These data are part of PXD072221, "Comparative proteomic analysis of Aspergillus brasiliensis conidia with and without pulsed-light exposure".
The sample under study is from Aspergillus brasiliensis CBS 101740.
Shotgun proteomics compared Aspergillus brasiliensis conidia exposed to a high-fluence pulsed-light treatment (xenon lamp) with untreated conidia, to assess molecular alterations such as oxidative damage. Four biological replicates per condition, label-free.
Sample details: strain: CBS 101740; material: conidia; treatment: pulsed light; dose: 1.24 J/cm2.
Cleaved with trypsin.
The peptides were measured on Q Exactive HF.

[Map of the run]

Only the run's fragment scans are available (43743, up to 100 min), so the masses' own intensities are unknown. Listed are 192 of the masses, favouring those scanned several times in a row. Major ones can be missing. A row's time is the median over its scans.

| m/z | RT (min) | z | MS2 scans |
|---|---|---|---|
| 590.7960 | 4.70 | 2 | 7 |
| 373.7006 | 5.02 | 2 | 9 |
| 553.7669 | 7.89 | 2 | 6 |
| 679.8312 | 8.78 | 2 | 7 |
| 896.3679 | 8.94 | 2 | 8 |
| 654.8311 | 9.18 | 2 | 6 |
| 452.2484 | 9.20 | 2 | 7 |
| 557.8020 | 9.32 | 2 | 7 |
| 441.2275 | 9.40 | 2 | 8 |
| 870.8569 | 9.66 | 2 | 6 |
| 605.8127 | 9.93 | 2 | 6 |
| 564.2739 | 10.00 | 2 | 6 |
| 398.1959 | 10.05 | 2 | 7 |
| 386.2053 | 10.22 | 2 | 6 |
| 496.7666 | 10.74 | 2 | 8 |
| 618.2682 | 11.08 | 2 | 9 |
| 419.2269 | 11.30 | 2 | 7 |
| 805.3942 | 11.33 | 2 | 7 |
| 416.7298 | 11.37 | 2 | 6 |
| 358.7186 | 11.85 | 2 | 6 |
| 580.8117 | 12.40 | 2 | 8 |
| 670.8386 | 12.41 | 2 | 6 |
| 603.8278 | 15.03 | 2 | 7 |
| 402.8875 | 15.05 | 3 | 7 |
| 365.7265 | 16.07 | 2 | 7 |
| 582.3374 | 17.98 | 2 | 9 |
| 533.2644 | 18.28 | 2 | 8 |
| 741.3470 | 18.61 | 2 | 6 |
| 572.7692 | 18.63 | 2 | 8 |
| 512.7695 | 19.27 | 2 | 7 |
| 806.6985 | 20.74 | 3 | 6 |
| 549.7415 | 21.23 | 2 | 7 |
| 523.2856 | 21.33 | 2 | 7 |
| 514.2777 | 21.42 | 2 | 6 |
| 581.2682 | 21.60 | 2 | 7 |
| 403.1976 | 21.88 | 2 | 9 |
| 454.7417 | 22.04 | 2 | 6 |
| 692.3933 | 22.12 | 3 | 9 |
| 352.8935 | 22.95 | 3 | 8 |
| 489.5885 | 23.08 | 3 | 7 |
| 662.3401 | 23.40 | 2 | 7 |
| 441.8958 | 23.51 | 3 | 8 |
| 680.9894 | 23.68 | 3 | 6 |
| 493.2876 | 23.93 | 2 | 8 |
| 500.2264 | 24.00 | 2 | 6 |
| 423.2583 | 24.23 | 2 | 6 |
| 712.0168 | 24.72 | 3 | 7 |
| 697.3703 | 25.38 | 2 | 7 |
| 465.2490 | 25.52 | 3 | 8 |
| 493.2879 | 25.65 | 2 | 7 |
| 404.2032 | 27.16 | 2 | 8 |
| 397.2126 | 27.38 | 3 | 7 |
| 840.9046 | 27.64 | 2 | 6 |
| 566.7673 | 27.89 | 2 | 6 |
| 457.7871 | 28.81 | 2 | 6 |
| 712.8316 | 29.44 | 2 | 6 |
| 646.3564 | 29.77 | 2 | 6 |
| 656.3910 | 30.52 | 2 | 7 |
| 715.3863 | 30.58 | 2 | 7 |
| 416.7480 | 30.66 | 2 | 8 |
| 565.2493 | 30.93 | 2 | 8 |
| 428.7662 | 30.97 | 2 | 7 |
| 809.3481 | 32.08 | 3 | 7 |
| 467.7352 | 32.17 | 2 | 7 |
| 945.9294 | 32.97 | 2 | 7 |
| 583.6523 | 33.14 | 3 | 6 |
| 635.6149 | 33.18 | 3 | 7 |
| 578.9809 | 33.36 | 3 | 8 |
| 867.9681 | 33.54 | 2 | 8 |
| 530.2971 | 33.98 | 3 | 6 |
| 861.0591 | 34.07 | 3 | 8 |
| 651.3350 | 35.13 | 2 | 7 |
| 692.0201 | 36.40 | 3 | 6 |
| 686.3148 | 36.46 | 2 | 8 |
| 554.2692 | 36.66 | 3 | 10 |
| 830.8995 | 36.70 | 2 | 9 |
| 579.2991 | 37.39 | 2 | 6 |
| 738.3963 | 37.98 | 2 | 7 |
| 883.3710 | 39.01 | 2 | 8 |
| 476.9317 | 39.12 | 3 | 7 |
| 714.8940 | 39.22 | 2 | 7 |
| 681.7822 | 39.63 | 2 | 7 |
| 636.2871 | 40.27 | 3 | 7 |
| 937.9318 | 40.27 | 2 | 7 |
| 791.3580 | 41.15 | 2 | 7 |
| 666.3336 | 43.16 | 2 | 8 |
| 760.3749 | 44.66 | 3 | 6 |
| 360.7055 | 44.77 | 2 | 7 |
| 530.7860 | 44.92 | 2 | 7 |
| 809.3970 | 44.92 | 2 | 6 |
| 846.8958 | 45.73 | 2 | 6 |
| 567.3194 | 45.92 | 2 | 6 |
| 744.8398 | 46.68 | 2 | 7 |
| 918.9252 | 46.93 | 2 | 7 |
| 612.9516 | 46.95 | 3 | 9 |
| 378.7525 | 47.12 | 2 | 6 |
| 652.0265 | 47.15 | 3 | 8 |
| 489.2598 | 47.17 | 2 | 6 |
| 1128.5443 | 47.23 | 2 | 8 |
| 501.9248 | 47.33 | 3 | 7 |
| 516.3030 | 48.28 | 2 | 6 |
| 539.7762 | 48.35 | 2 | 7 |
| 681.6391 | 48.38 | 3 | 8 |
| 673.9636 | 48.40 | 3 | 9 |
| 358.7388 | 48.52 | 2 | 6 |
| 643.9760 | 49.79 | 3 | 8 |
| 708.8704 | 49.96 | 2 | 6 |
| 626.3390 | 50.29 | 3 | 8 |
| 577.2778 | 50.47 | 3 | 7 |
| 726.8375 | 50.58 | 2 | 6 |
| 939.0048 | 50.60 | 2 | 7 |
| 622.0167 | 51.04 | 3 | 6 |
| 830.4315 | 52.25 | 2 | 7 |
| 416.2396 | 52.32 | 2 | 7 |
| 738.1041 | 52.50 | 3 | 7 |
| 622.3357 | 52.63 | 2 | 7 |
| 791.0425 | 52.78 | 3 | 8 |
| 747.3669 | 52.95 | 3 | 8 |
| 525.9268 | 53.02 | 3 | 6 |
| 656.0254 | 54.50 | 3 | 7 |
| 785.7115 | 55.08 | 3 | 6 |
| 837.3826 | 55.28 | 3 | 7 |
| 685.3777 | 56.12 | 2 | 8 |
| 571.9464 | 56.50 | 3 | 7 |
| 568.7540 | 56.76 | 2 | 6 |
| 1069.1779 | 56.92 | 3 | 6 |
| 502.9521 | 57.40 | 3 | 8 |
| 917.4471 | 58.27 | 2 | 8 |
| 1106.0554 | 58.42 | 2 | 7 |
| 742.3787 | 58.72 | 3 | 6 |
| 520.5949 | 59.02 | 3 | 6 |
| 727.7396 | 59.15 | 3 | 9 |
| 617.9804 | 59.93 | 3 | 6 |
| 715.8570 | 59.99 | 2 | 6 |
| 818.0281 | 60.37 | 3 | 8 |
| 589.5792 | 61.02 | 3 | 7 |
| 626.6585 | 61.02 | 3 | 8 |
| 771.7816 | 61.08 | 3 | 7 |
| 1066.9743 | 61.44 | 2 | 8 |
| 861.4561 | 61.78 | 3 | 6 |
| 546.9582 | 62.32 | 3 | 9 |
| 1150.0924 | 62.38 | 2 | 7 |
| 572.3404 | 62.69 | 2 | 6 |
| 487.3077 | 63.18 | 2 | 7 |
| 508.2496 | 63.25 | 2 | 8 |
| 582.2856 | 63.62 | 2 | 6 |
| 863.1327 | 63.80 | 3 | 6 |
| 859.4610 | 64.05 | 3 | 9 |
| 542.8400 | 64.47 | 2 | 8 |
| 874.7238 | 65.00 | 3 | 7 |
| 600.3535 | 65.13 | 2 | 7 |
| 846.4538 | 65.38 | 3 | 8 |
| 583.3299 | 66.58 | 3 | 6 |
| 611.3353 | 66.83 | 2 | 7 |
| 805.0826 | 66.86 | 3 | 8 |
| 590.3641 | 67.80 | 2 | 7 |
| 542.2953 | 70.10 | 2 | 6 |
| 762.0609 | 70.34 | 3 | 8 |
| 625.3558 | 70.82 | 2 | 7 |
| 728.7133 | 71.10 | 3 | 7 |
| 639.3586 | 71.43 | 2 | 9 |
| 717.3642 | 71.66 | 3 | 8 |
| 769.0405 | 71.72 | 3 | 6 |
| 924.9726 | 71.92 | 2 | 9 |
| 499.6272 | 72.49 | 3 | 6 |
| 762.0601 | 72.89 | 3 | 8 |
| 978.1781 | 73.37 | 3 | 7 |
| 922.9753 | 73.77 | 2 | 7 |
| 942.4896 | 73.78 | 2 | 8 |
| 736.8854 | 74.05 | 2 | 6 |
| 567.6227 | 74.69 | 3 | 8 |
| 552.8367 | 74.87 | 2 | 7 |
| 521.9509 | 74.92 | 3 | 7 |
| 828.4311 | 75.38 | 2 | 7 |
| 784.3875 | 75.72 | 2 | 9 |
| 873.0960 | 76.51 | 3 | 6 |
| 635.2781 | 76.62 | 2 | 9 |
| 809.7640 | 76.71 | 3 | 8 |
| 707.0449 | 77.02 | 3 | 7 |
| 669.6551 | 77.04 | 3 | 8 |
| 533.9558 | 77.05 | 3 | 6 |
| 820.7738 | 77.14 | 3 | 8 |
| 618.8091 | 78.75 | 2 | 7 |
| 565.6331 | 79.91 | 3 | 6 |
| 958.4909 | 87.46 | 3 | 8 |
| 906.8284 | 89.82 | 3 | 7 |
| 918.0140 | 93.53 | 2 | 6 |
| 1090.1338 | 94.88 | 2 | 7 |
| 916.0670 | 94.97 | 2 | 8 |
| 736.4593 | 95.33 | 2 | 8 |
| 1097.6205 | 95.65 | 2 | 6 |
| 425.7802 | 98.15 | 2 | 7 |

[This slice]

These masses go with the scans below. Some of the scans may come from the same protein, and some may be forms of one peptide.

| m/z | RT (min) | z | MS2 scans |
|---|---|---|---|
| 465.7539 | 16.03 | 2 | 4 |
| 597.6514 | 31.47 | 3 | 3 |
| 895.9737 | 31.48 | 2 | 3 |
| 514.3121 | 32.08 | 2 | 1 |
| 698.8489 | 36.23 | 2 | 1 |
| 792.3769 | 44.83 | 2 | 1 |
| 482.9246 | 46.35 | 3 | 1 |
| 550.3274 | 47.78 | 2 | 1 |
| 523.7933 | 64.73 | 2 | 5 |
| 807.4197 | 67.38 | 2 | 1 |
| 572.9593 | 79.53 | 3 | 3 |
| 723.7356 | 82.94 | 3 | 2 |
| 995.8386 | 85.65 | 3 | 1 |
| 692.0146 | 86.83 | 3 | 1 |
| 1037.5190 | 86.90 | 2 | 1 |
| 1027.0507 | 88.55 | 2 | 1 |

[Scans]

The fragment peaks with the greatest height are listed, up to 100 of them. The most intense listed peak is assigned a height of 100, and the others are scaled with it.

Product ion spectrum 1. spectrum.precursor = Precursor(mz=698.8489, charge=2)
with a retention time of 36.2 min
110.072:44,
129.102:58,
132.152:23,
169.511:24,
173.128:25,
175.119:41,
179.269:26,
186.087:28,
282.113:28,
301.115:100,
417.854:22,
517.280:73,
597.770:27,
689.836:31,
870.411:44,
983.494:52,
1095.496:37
Fragment matches:
517.280  y4
870.411  y7
983.494  y8
186.087  b2
301.115  b3
129.102  y1-H2O
689.836  prec-H2O²⁺
110.072  immonium H
First choice: ANDIIDTHPSWK [90%]
From: NAD-dependent epimerase/dehydratase domain-containing protein (ASPBRDRAFT_666527, A0A1L9U3A9)

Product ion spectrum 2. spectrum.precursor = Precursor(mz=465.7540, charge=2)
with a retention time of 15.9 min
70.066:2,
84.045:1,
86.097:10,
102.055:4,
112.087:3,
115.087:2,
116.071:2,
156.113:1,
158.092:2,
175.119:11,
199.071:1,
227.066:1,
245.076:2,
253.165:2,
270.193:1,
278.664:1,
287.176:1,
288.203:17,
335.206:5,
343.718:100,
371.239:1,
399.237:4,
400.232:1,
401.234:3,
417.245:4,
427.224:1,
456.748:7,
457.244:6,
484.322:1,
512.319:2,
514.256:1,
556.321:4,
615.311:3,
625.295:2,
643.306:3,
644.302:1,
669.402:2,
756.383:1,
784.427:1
Fragment matches:
175.119  y1
417.245  y3
270.193  b2
399.237  b3
514.256  b4
756.383  b6
158.092  y1-NH3
643.306  y5-H2O
253.165  b2-NH3
371.239  a3
456.748  prec-H2O²⁺
457.244  prec-NH3²⁺
84.045  immonium E-H2O
86.097  immonium L/I
102.055  immonium E
112.087  immonium R-NH3
First choice: IREDLER [75%]; other [25%]
From: Ribosomal protein S13p/S18e (ASPBRDRAFT_205622, A0A1L9UNP1), if the peptide is right

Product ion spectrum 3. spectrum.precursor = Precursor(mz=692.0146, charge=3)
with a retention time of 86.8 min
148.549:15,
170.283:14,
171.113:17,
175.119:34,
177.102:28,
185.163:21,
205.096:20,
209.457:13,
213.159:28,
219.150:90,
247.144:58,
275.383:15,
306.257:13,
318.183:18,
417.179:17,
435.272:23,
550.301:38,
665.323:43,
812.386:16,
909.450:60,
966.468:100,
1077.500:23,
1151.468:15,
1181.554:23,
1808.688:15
Fragment matches:
175.119  y1
435.272  y3
550.301  y4
665.323  y5
812.386  y6
909.450  y7
966.468  y8
1181.554  y10
247.144  b2
1077.500  y9-NH3
219.150  a2
171.113  VA internal
185.163  VI-CO internal
213.159  VI internal
417.179  GPFD internal
First choice: FVIVADFTSQGPFDDIFR [99%]
From: NAD-dependent epimerase/dehydratase domain-containing protein (ASPBRDRAFT_666527, A0A1L9U3A9)

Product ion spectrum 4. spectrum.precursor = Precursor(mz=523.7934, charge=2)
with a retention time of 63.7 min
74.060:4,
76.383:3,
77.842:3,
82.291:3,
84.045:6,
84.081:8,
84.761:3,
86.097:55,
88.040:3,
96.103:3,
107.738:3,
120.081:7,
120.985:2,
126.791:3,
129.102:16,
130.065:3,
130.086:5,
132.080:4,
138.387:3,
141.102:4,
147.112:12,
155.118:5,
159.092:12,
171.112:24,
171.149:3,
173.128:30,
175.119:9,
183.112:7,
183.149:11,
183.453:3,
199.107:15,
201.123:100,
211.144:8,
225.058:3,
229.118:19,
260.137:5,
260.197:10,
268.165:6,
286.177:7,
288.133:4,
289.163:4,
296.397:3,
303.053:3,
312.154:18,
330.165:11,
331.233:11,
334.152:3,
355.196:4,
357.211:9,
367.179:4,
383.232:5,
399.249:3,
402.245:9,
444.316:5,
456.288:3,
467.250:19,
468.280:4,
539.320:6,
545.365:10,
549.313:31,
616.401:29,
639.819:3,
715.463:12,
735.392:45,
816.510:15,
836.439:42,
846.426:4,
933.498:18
Fragment matches:
175.119  y1
289.163  y2
402.245  y3
549.313  y4
735.392  y5
836.439  y6
933.498  y7
467.250  y7²⁺
211.144  b2
183.149  a2
74.060  immonium T
86.097  immonium L/I
120.081  immonium F
159.092  immonium W
First choice: IPTWFLNR [99%]
From: Ribosomal protein S13p/S18e (ASPBRDRAFT_205622, A0A1L9UNP1)
Probably co-isolated: DLTVATIALK, charge 2, m/z 522.82; its peaks: y1 147.112, b2 229.118, y2 260.197, b3 330.165, y3 331.233, y4 444.316, y5 545.365, y6 616.401

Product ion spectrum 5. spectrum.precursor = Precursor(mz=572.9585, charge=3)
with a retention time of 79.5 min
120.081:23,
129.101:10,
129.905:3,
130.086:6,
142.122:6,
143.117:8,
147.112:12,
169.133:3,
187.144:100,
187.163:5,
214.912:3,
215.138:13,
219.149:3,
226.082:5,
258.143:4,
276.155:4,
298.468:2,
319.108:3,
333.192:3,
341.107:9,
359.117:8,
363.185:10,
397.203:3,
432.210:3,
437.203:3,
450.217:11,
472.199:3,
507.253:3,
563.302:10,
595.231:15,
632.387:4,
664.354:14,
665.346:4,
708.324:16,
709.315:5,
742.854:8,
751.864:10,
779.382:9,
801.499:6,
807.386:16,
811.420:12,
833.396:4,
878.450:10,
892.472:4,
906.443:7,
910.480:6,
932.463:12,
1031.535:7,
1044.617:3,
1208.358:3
Fragment matches:
147.112  y1
276.155  y2
665.346  y5
397.203  y7²⁺
892.472  y8
129.101  y1-H2O
130.086  y1-NH3
258.143  y2-H2O
120.081  immonium F
First choice: LSEMLSYVAGFLEEK via the M+1 peak [85%]; other [15%]
From: Uncharacterized protein (ASPBRDRAFT_125710, A0A1L9UKC8)

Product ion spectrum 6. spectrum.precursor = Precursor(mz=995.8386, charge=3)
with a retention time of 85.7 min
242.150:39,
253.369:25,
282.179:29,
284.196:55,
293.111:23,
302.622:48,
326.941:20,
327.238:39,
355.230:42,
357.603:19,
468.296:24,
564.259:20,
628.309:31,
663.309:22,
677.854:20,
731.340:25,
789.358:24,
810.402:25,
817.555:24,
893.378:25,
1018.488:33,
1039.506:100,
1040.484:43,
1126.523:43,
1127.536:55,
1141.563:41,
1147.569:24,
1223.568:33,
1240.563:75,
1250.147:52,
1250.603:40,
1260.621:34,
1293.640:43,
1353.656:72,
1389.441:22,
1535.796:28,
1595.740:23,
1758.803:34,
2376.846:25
Fragment matches:
468.296  y4
1039.506  y9
1126.523  y10
1240.563  y11
1353.656  y12
284.196  b3
355.230  b4
810.402  y7-NH3
1223.568  y11-NH3
327.238  a4
242.150  GLA internal
1127.536  y10 M+1
First choice: LGLALNFSVFYYEILNSPDQAC(cam)HLAK via the M+2 peak [70%]; LGLALN(deam)FSVFYYEILNSPDQAC(cam)HLAK via the M+1 peak [15%]
From: 14-3-3 domain-containing protein (ASPBRDRAFT_123840, A0A1L9UM95)

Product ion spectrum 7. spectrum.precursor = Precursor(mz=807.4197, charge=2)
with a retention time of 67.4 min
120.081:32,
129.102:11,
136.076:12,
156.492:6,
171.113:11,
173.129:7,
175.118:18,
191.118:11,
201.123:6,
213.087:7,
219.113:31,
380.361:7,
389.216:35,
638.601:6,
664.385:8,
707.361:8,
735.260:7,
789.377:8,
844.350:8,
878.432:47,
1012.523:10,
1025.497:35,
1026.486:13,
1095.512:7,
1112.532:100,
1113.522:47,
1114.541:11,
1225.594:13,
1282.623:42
Fragment matches:
175.118  y1
707.361  y7
878.432  y9
1025.497  y10
1112.532  y11
1225.594  y12
1282.623  y13
219.113  b2
389.216  b4
1095.512  y11-NH3
191.118  a2
171.113  IG internal
173.129  IS-CO internal
201.123  IS internal
120.081  immonium F
First choice: FAIGISFGNSSSSIAR [99%]
From: Uncharacterized protein (ASPBRDRAFT_123590, A0A1L9ULY6)

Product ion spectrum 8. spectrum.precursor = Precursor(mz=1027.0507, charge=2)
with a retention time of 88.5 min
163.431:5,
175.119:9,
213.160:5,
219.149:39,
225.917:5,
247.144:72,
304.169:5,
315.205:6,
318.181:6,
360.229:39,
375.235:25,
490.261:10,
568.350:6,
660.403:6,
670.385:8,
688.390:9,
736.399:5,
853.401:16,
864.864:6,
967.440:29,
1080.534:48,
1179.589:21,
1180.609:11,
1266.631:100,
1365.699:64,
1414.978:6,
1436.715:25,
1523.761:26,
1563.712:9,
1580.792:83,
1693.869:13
Fragment matches:
175.119  y1
375.235  y3
490.261  y4
853.401  y7
967.440  y8
1080.534  y9
1179.589  y10
1266.631  y11
1365.699  y12
1436.715  y13
1523.761  y14
1580.792  y15
1693.869  y16
247.144  b2
360.229  b3
688.390  b7
670.385  b7-H2O
219.149  a2
660.403  a7
213.160  VL internal
First choice: FVLLGSAVSVLNSFEDLSR [99%]
From: NAD-dependent epimerase/dehydratase domain-containing protein (ASPBRDRAFT_666527, A0A1L9U3A9)

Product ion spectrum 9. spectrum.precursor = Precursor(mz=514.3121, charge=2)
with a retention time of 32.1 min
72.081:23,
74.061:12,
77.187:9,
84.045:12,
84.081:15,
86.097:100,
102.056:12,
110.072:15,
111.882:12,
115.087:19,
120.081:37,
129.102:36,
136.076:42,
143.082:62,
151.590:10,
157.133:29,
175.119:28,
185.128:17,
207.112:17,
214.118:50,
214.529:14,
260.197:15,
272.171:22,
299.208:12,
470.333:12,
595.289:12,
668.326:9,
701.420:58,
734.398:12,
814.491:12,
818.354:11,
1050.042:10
Fragment matches:
260.197  y2
470.333  y4
701.420  y7
143.082  b2
214.118  b3
129.102  y1-H2O
115.087  a2
157.133  AI-CO internal
185.128  AI internal
84.081  immonium K-NH3
86.097  immonium L/I
First choice: AAAIGSSPIIK [99%]
From: Uncharacterized protein (ASPBRDRAFT_671560, A0A1L9UQ93)

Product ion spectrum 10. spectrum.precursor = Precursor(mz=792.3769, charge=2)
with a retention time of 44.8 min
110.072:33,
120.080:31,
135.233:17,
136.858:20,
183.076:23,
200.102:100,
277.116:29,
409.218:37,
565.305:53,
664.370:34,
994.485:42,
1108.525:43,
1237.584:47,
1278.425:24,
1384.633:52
Fragment matches:
409.218  y3
565.305  y5
664.370  y6
994.485  y9
1108.525  y10
1237.584  y11
1384.633  y12
200.102  b2
183.076  b2-NH3
277.116  FE internal
120.080  immonium F
First choice: AQFENSNEVGVFSR [99%]
From: Eukaryotic translation initiation factor 6 (TIF6, A0A1L9UAM3)

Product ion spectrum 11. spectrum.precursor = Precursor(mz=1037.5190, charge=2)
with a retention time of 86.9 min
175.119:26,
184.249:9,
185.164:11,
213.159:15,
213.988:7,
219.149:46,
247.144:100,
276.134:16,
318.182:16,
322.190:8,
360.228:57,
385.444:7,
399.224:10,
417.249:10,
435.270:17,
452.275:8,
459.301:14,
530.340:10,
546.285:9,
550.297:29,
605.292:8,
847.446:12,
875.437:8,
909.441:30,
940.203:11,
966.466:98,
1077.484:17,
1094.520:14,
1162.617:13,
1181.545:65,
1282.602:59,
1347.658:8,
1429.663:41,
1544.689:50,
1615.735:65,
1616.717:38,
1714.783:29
The same neutral mass as scan 3, in a different charge state and at about the same time. The peaks in common include scan 3's b2, y1, y3, y4, y7, y8 and y10.
Fragment matches:
175.119  y1
322.190  y2
435.270  y3
550.297  y4
909.441  y7
966.466  y8
1094.520  y9
1181.545  y10
1282.602  y11
1429.663  y12
1544.689  y13
1615.735  y14
1714.783  y15
247.144  b2
360.228  b3
459.301  b4
530.340  b5
1077.484  y9-NH3
219.149  a2
185.164  VI-CO internal
213.159  VI internal
399.224  IVAD internal
First choice: FVIVADFTSQGPFDDIFR [99%]
From: NAD-dependent epimerase/dehydratase domain-containing protein (ASPBRDRAFT_666527, A0A1L9U3A9)

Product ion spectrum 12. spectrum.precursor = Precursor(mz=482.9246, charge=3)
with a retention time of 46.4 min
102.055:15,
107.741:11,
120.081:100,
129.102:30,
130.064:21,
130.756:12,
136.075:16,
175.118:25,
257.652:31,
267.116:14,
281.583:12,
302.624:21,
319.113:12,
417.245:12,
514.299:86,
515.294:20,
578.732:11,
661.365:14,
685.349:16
Fragment matches:
175.118  y1
417.245  y3
514.299  y4
257.652  y4²⁺
661.365  y5
685.349  b7
102.055  immonium E
120.081  immonium F
First choice: DKELGAATFPLER [90%]
From: Tricalbin (ASPBRDRAFT_34995, A0A1L9U4F8)

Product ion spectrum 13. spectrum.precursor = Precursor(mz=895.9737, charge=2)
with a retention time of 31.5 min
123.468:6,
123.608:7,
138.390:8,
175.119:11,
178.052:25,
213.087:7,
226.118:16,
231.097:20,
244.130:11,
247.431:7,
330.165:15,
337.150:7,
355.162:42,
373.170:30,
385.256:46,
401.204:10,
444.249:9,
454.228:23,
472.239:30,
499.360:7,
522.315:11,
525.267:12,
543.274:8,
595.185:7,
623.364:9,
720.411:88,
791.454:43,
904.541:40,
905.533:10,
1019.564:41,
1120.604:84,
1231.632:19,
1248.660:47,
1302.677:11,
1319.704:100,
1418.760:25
Fragment matches:
175.119  y1
385.256  y3
522.315  y4
623.364  y5
720.411  y6
791.454  y7
904.541  y8
1019.564  y9
1120.604  y10
1248.660  y11
1319.704  y12
1418.760  y13
244.130  b3
373.170  b4
472.239  b5
543.274  b6
1231.632  y11-NH3
1302.677  y12-NH3
226.118  b3-H2O
355.162  b4-H2O
454.228  b5-H2O
525.267  b6-H2O
213.087  TE-H2O internal
231.097  TE internal
330.165  TEV internal
401.204  ATEV internal
First choice: AATEVAQTDLAPTHPIR [99%]
From: 14-3-3 domain-containing protein (ASPBRDRAFT_123840, A0A1L9UM95)

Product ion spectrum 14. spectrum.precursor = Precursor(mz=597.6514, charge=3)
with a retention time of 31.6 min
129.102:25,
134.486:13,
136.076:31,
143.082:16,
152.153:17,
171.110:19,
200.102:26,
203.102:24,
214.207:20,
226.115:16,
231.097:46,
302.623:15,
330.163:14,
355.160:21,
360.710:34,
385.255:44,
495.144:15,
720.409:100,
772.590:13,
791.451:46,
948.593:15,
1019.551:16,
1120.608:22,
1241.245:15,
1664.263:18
The same neutral mass as scan 13, at another charge and at about the same time. The peaks in common include scan 13's y3, y6, y7 and y10.
Fragment matches:
385.255  y3
720.409  y6
360.710  y6²⁺
791.451  y7
1120.608  y10
143.082  b2
226.115  b3-H2O
355.160  b4-H2O
171.110  VA internal
200.102  AQ internal
203.102  TE-CO internal
231.097  TE internal
330.163  TEV internal
First choice: AATEVAQTDLAPTHPIR [90%]
From: 14-3-3 domain-containing protein (ASPBRDRAFT_123840, A0A1L9UM95)

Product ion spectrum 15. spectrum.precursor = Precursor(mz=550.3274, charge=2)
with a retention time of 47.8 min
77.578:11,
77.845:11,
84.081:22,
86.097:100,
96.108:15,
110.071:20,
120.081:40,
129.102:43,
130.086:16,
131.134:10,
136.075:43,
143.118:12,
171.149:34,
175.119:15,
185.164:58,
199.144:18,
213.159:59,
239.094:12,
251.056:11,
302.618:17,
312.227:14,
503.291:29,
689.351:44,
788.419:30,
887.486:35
Fragment matches:
175.119  y1
503.291  y5
689.351  y7
788.419  y8
887.486  y9
213.159  b2
312.227  b3
185.164  a2
171.149  VV-CO internal
199.144  VV internal
86.097  immonium L/I
First choice: LVVVADLGGTR [99%]
From: Uncharacterized protein (ASPBRDRAFT_123590, A0A1L9ULY6)

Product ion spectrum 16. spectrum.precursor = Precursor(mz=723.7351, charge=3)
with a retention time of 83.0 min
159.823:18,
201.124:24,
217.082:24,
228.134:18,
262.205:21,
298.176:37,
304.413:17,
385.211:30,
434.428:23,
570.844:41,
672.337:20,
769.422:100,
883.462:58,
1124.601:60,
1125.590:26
Fragment matches:
769.422  y7
385.211  y7²⁺
883.462  y8
1124.601  y11
298.176  b3-H2O
217.082  SE internal
228.134  IN internal
First choice: TTILAPSTFIGAINPSELAPR [60%]; other [40%]
From: Uncharacterized protein (ASPBRDRAFT_123590, A0A1L9ULY6), if the peptide is right

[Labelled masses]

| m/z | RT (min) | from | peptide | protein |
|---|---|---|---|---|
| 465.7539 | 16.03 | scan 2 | IREDLER (uncertain) | Ribosomal protein S13p/S18e (A0A1L9UNP1), if the peptide is right |
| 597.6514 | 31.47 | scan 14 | AATEVAQTDLAPTHPIR | 14-3-3 domain-containing protein (A0A1L9UM95) |
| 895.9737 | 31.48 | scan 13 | AATEVAQTDLAPTHPIR | 14-3-3 domain-containing protein (A0A1L9UM95) |
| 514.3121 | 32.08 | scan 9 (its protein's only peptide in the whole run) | AAAIGSSPIIK | Uncharacterized protein (A0A1L9UQ93) (rests on one peptide) |
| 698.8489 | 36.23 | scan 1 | ANDIIDTHPSWK | NAD-dependent epimerase/dehydratase domain-containing protein (A0A1L9U3A9) |
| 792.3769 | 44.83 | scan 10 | AQFENSNEVGVFSR | TIF6 |
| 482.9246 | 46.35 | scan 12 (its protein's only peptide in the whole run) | DKELGAATFPLER | Tricalbin (A0A1L9U4F8) (rests on one peptide) |
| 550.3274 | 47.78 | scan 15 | LVVVADLGGTR | Uncharacterized protein (A0A1L9ULY6) |
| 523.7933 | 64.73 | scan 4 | IPTWFLNR | Ribosomal protein S13p/S18e (A0A1L9UNP1) |
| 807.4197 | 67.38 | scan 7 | FAIGISFGNSSSSIAR | Uncharacterized protein (A0A1L9ULY6) |
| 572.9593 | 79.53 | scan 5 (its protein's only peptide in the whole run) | LSEMLSYVAGFLEEK via the M+1 peak | Uncharacterized protein (A0A1L9UKC8) (rests on one peptide) |
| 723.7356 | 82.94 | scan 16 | TTILAPSTFIGAINPSELAPR (uncertain) | Uncharacterized protein (A0A1L9ULY6), if the peptide is right |
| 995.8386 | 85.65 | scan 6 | LGLALNFSVFYYEILNSPDQAC(cam)HLAK via the M+2 peak (uncertain) | 14-3-3 domain-containing protein (A0A1L9UM95) |
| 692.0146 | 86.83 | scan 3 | FVIVADFTSQGPFDDIFR | NAD-dependent epimerase/dehydratase domain-containing protein (A0A1L9U3A9) |
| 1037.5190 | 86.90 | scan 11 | FVIVADFTSQGPFDDIFR | NAD-dependent epimerase/dehydratase domain-containing protein (A0A1L9U3A9) |
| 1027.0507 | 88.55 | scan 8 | FVLLGSAVSVLNSFEDLSR | NAD-dependent epimerase/dehydratase domain-containing protein (A0A1L9U3A9) |

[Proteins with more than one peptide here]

- Scans 1, 3, 8 and 11: 3 peptides of NAD-dependent epimerase/dehydratase domain-containing protein (ASPBRDRAFT_666527, A0A1L9U3A9). These scans cover residues 44-55, 60-77 and 130-148 of its 361 residues.
- Scans 6, 13 and 14: 2 peptides of 14-3-3 domain-containing protein (ASPBRDRAFT_123840, A0A1L9UM95). These scans cover residues 153-195 of its 260 residues.
- Scans 7 and 15: 2 peptides of Uncharacterized protein (ASPBRDRAFT_123590, A0A1L9ULY6). These scans cover residues 12-27 and 203-213 of its 566 residues. Scan 16 may belong here too.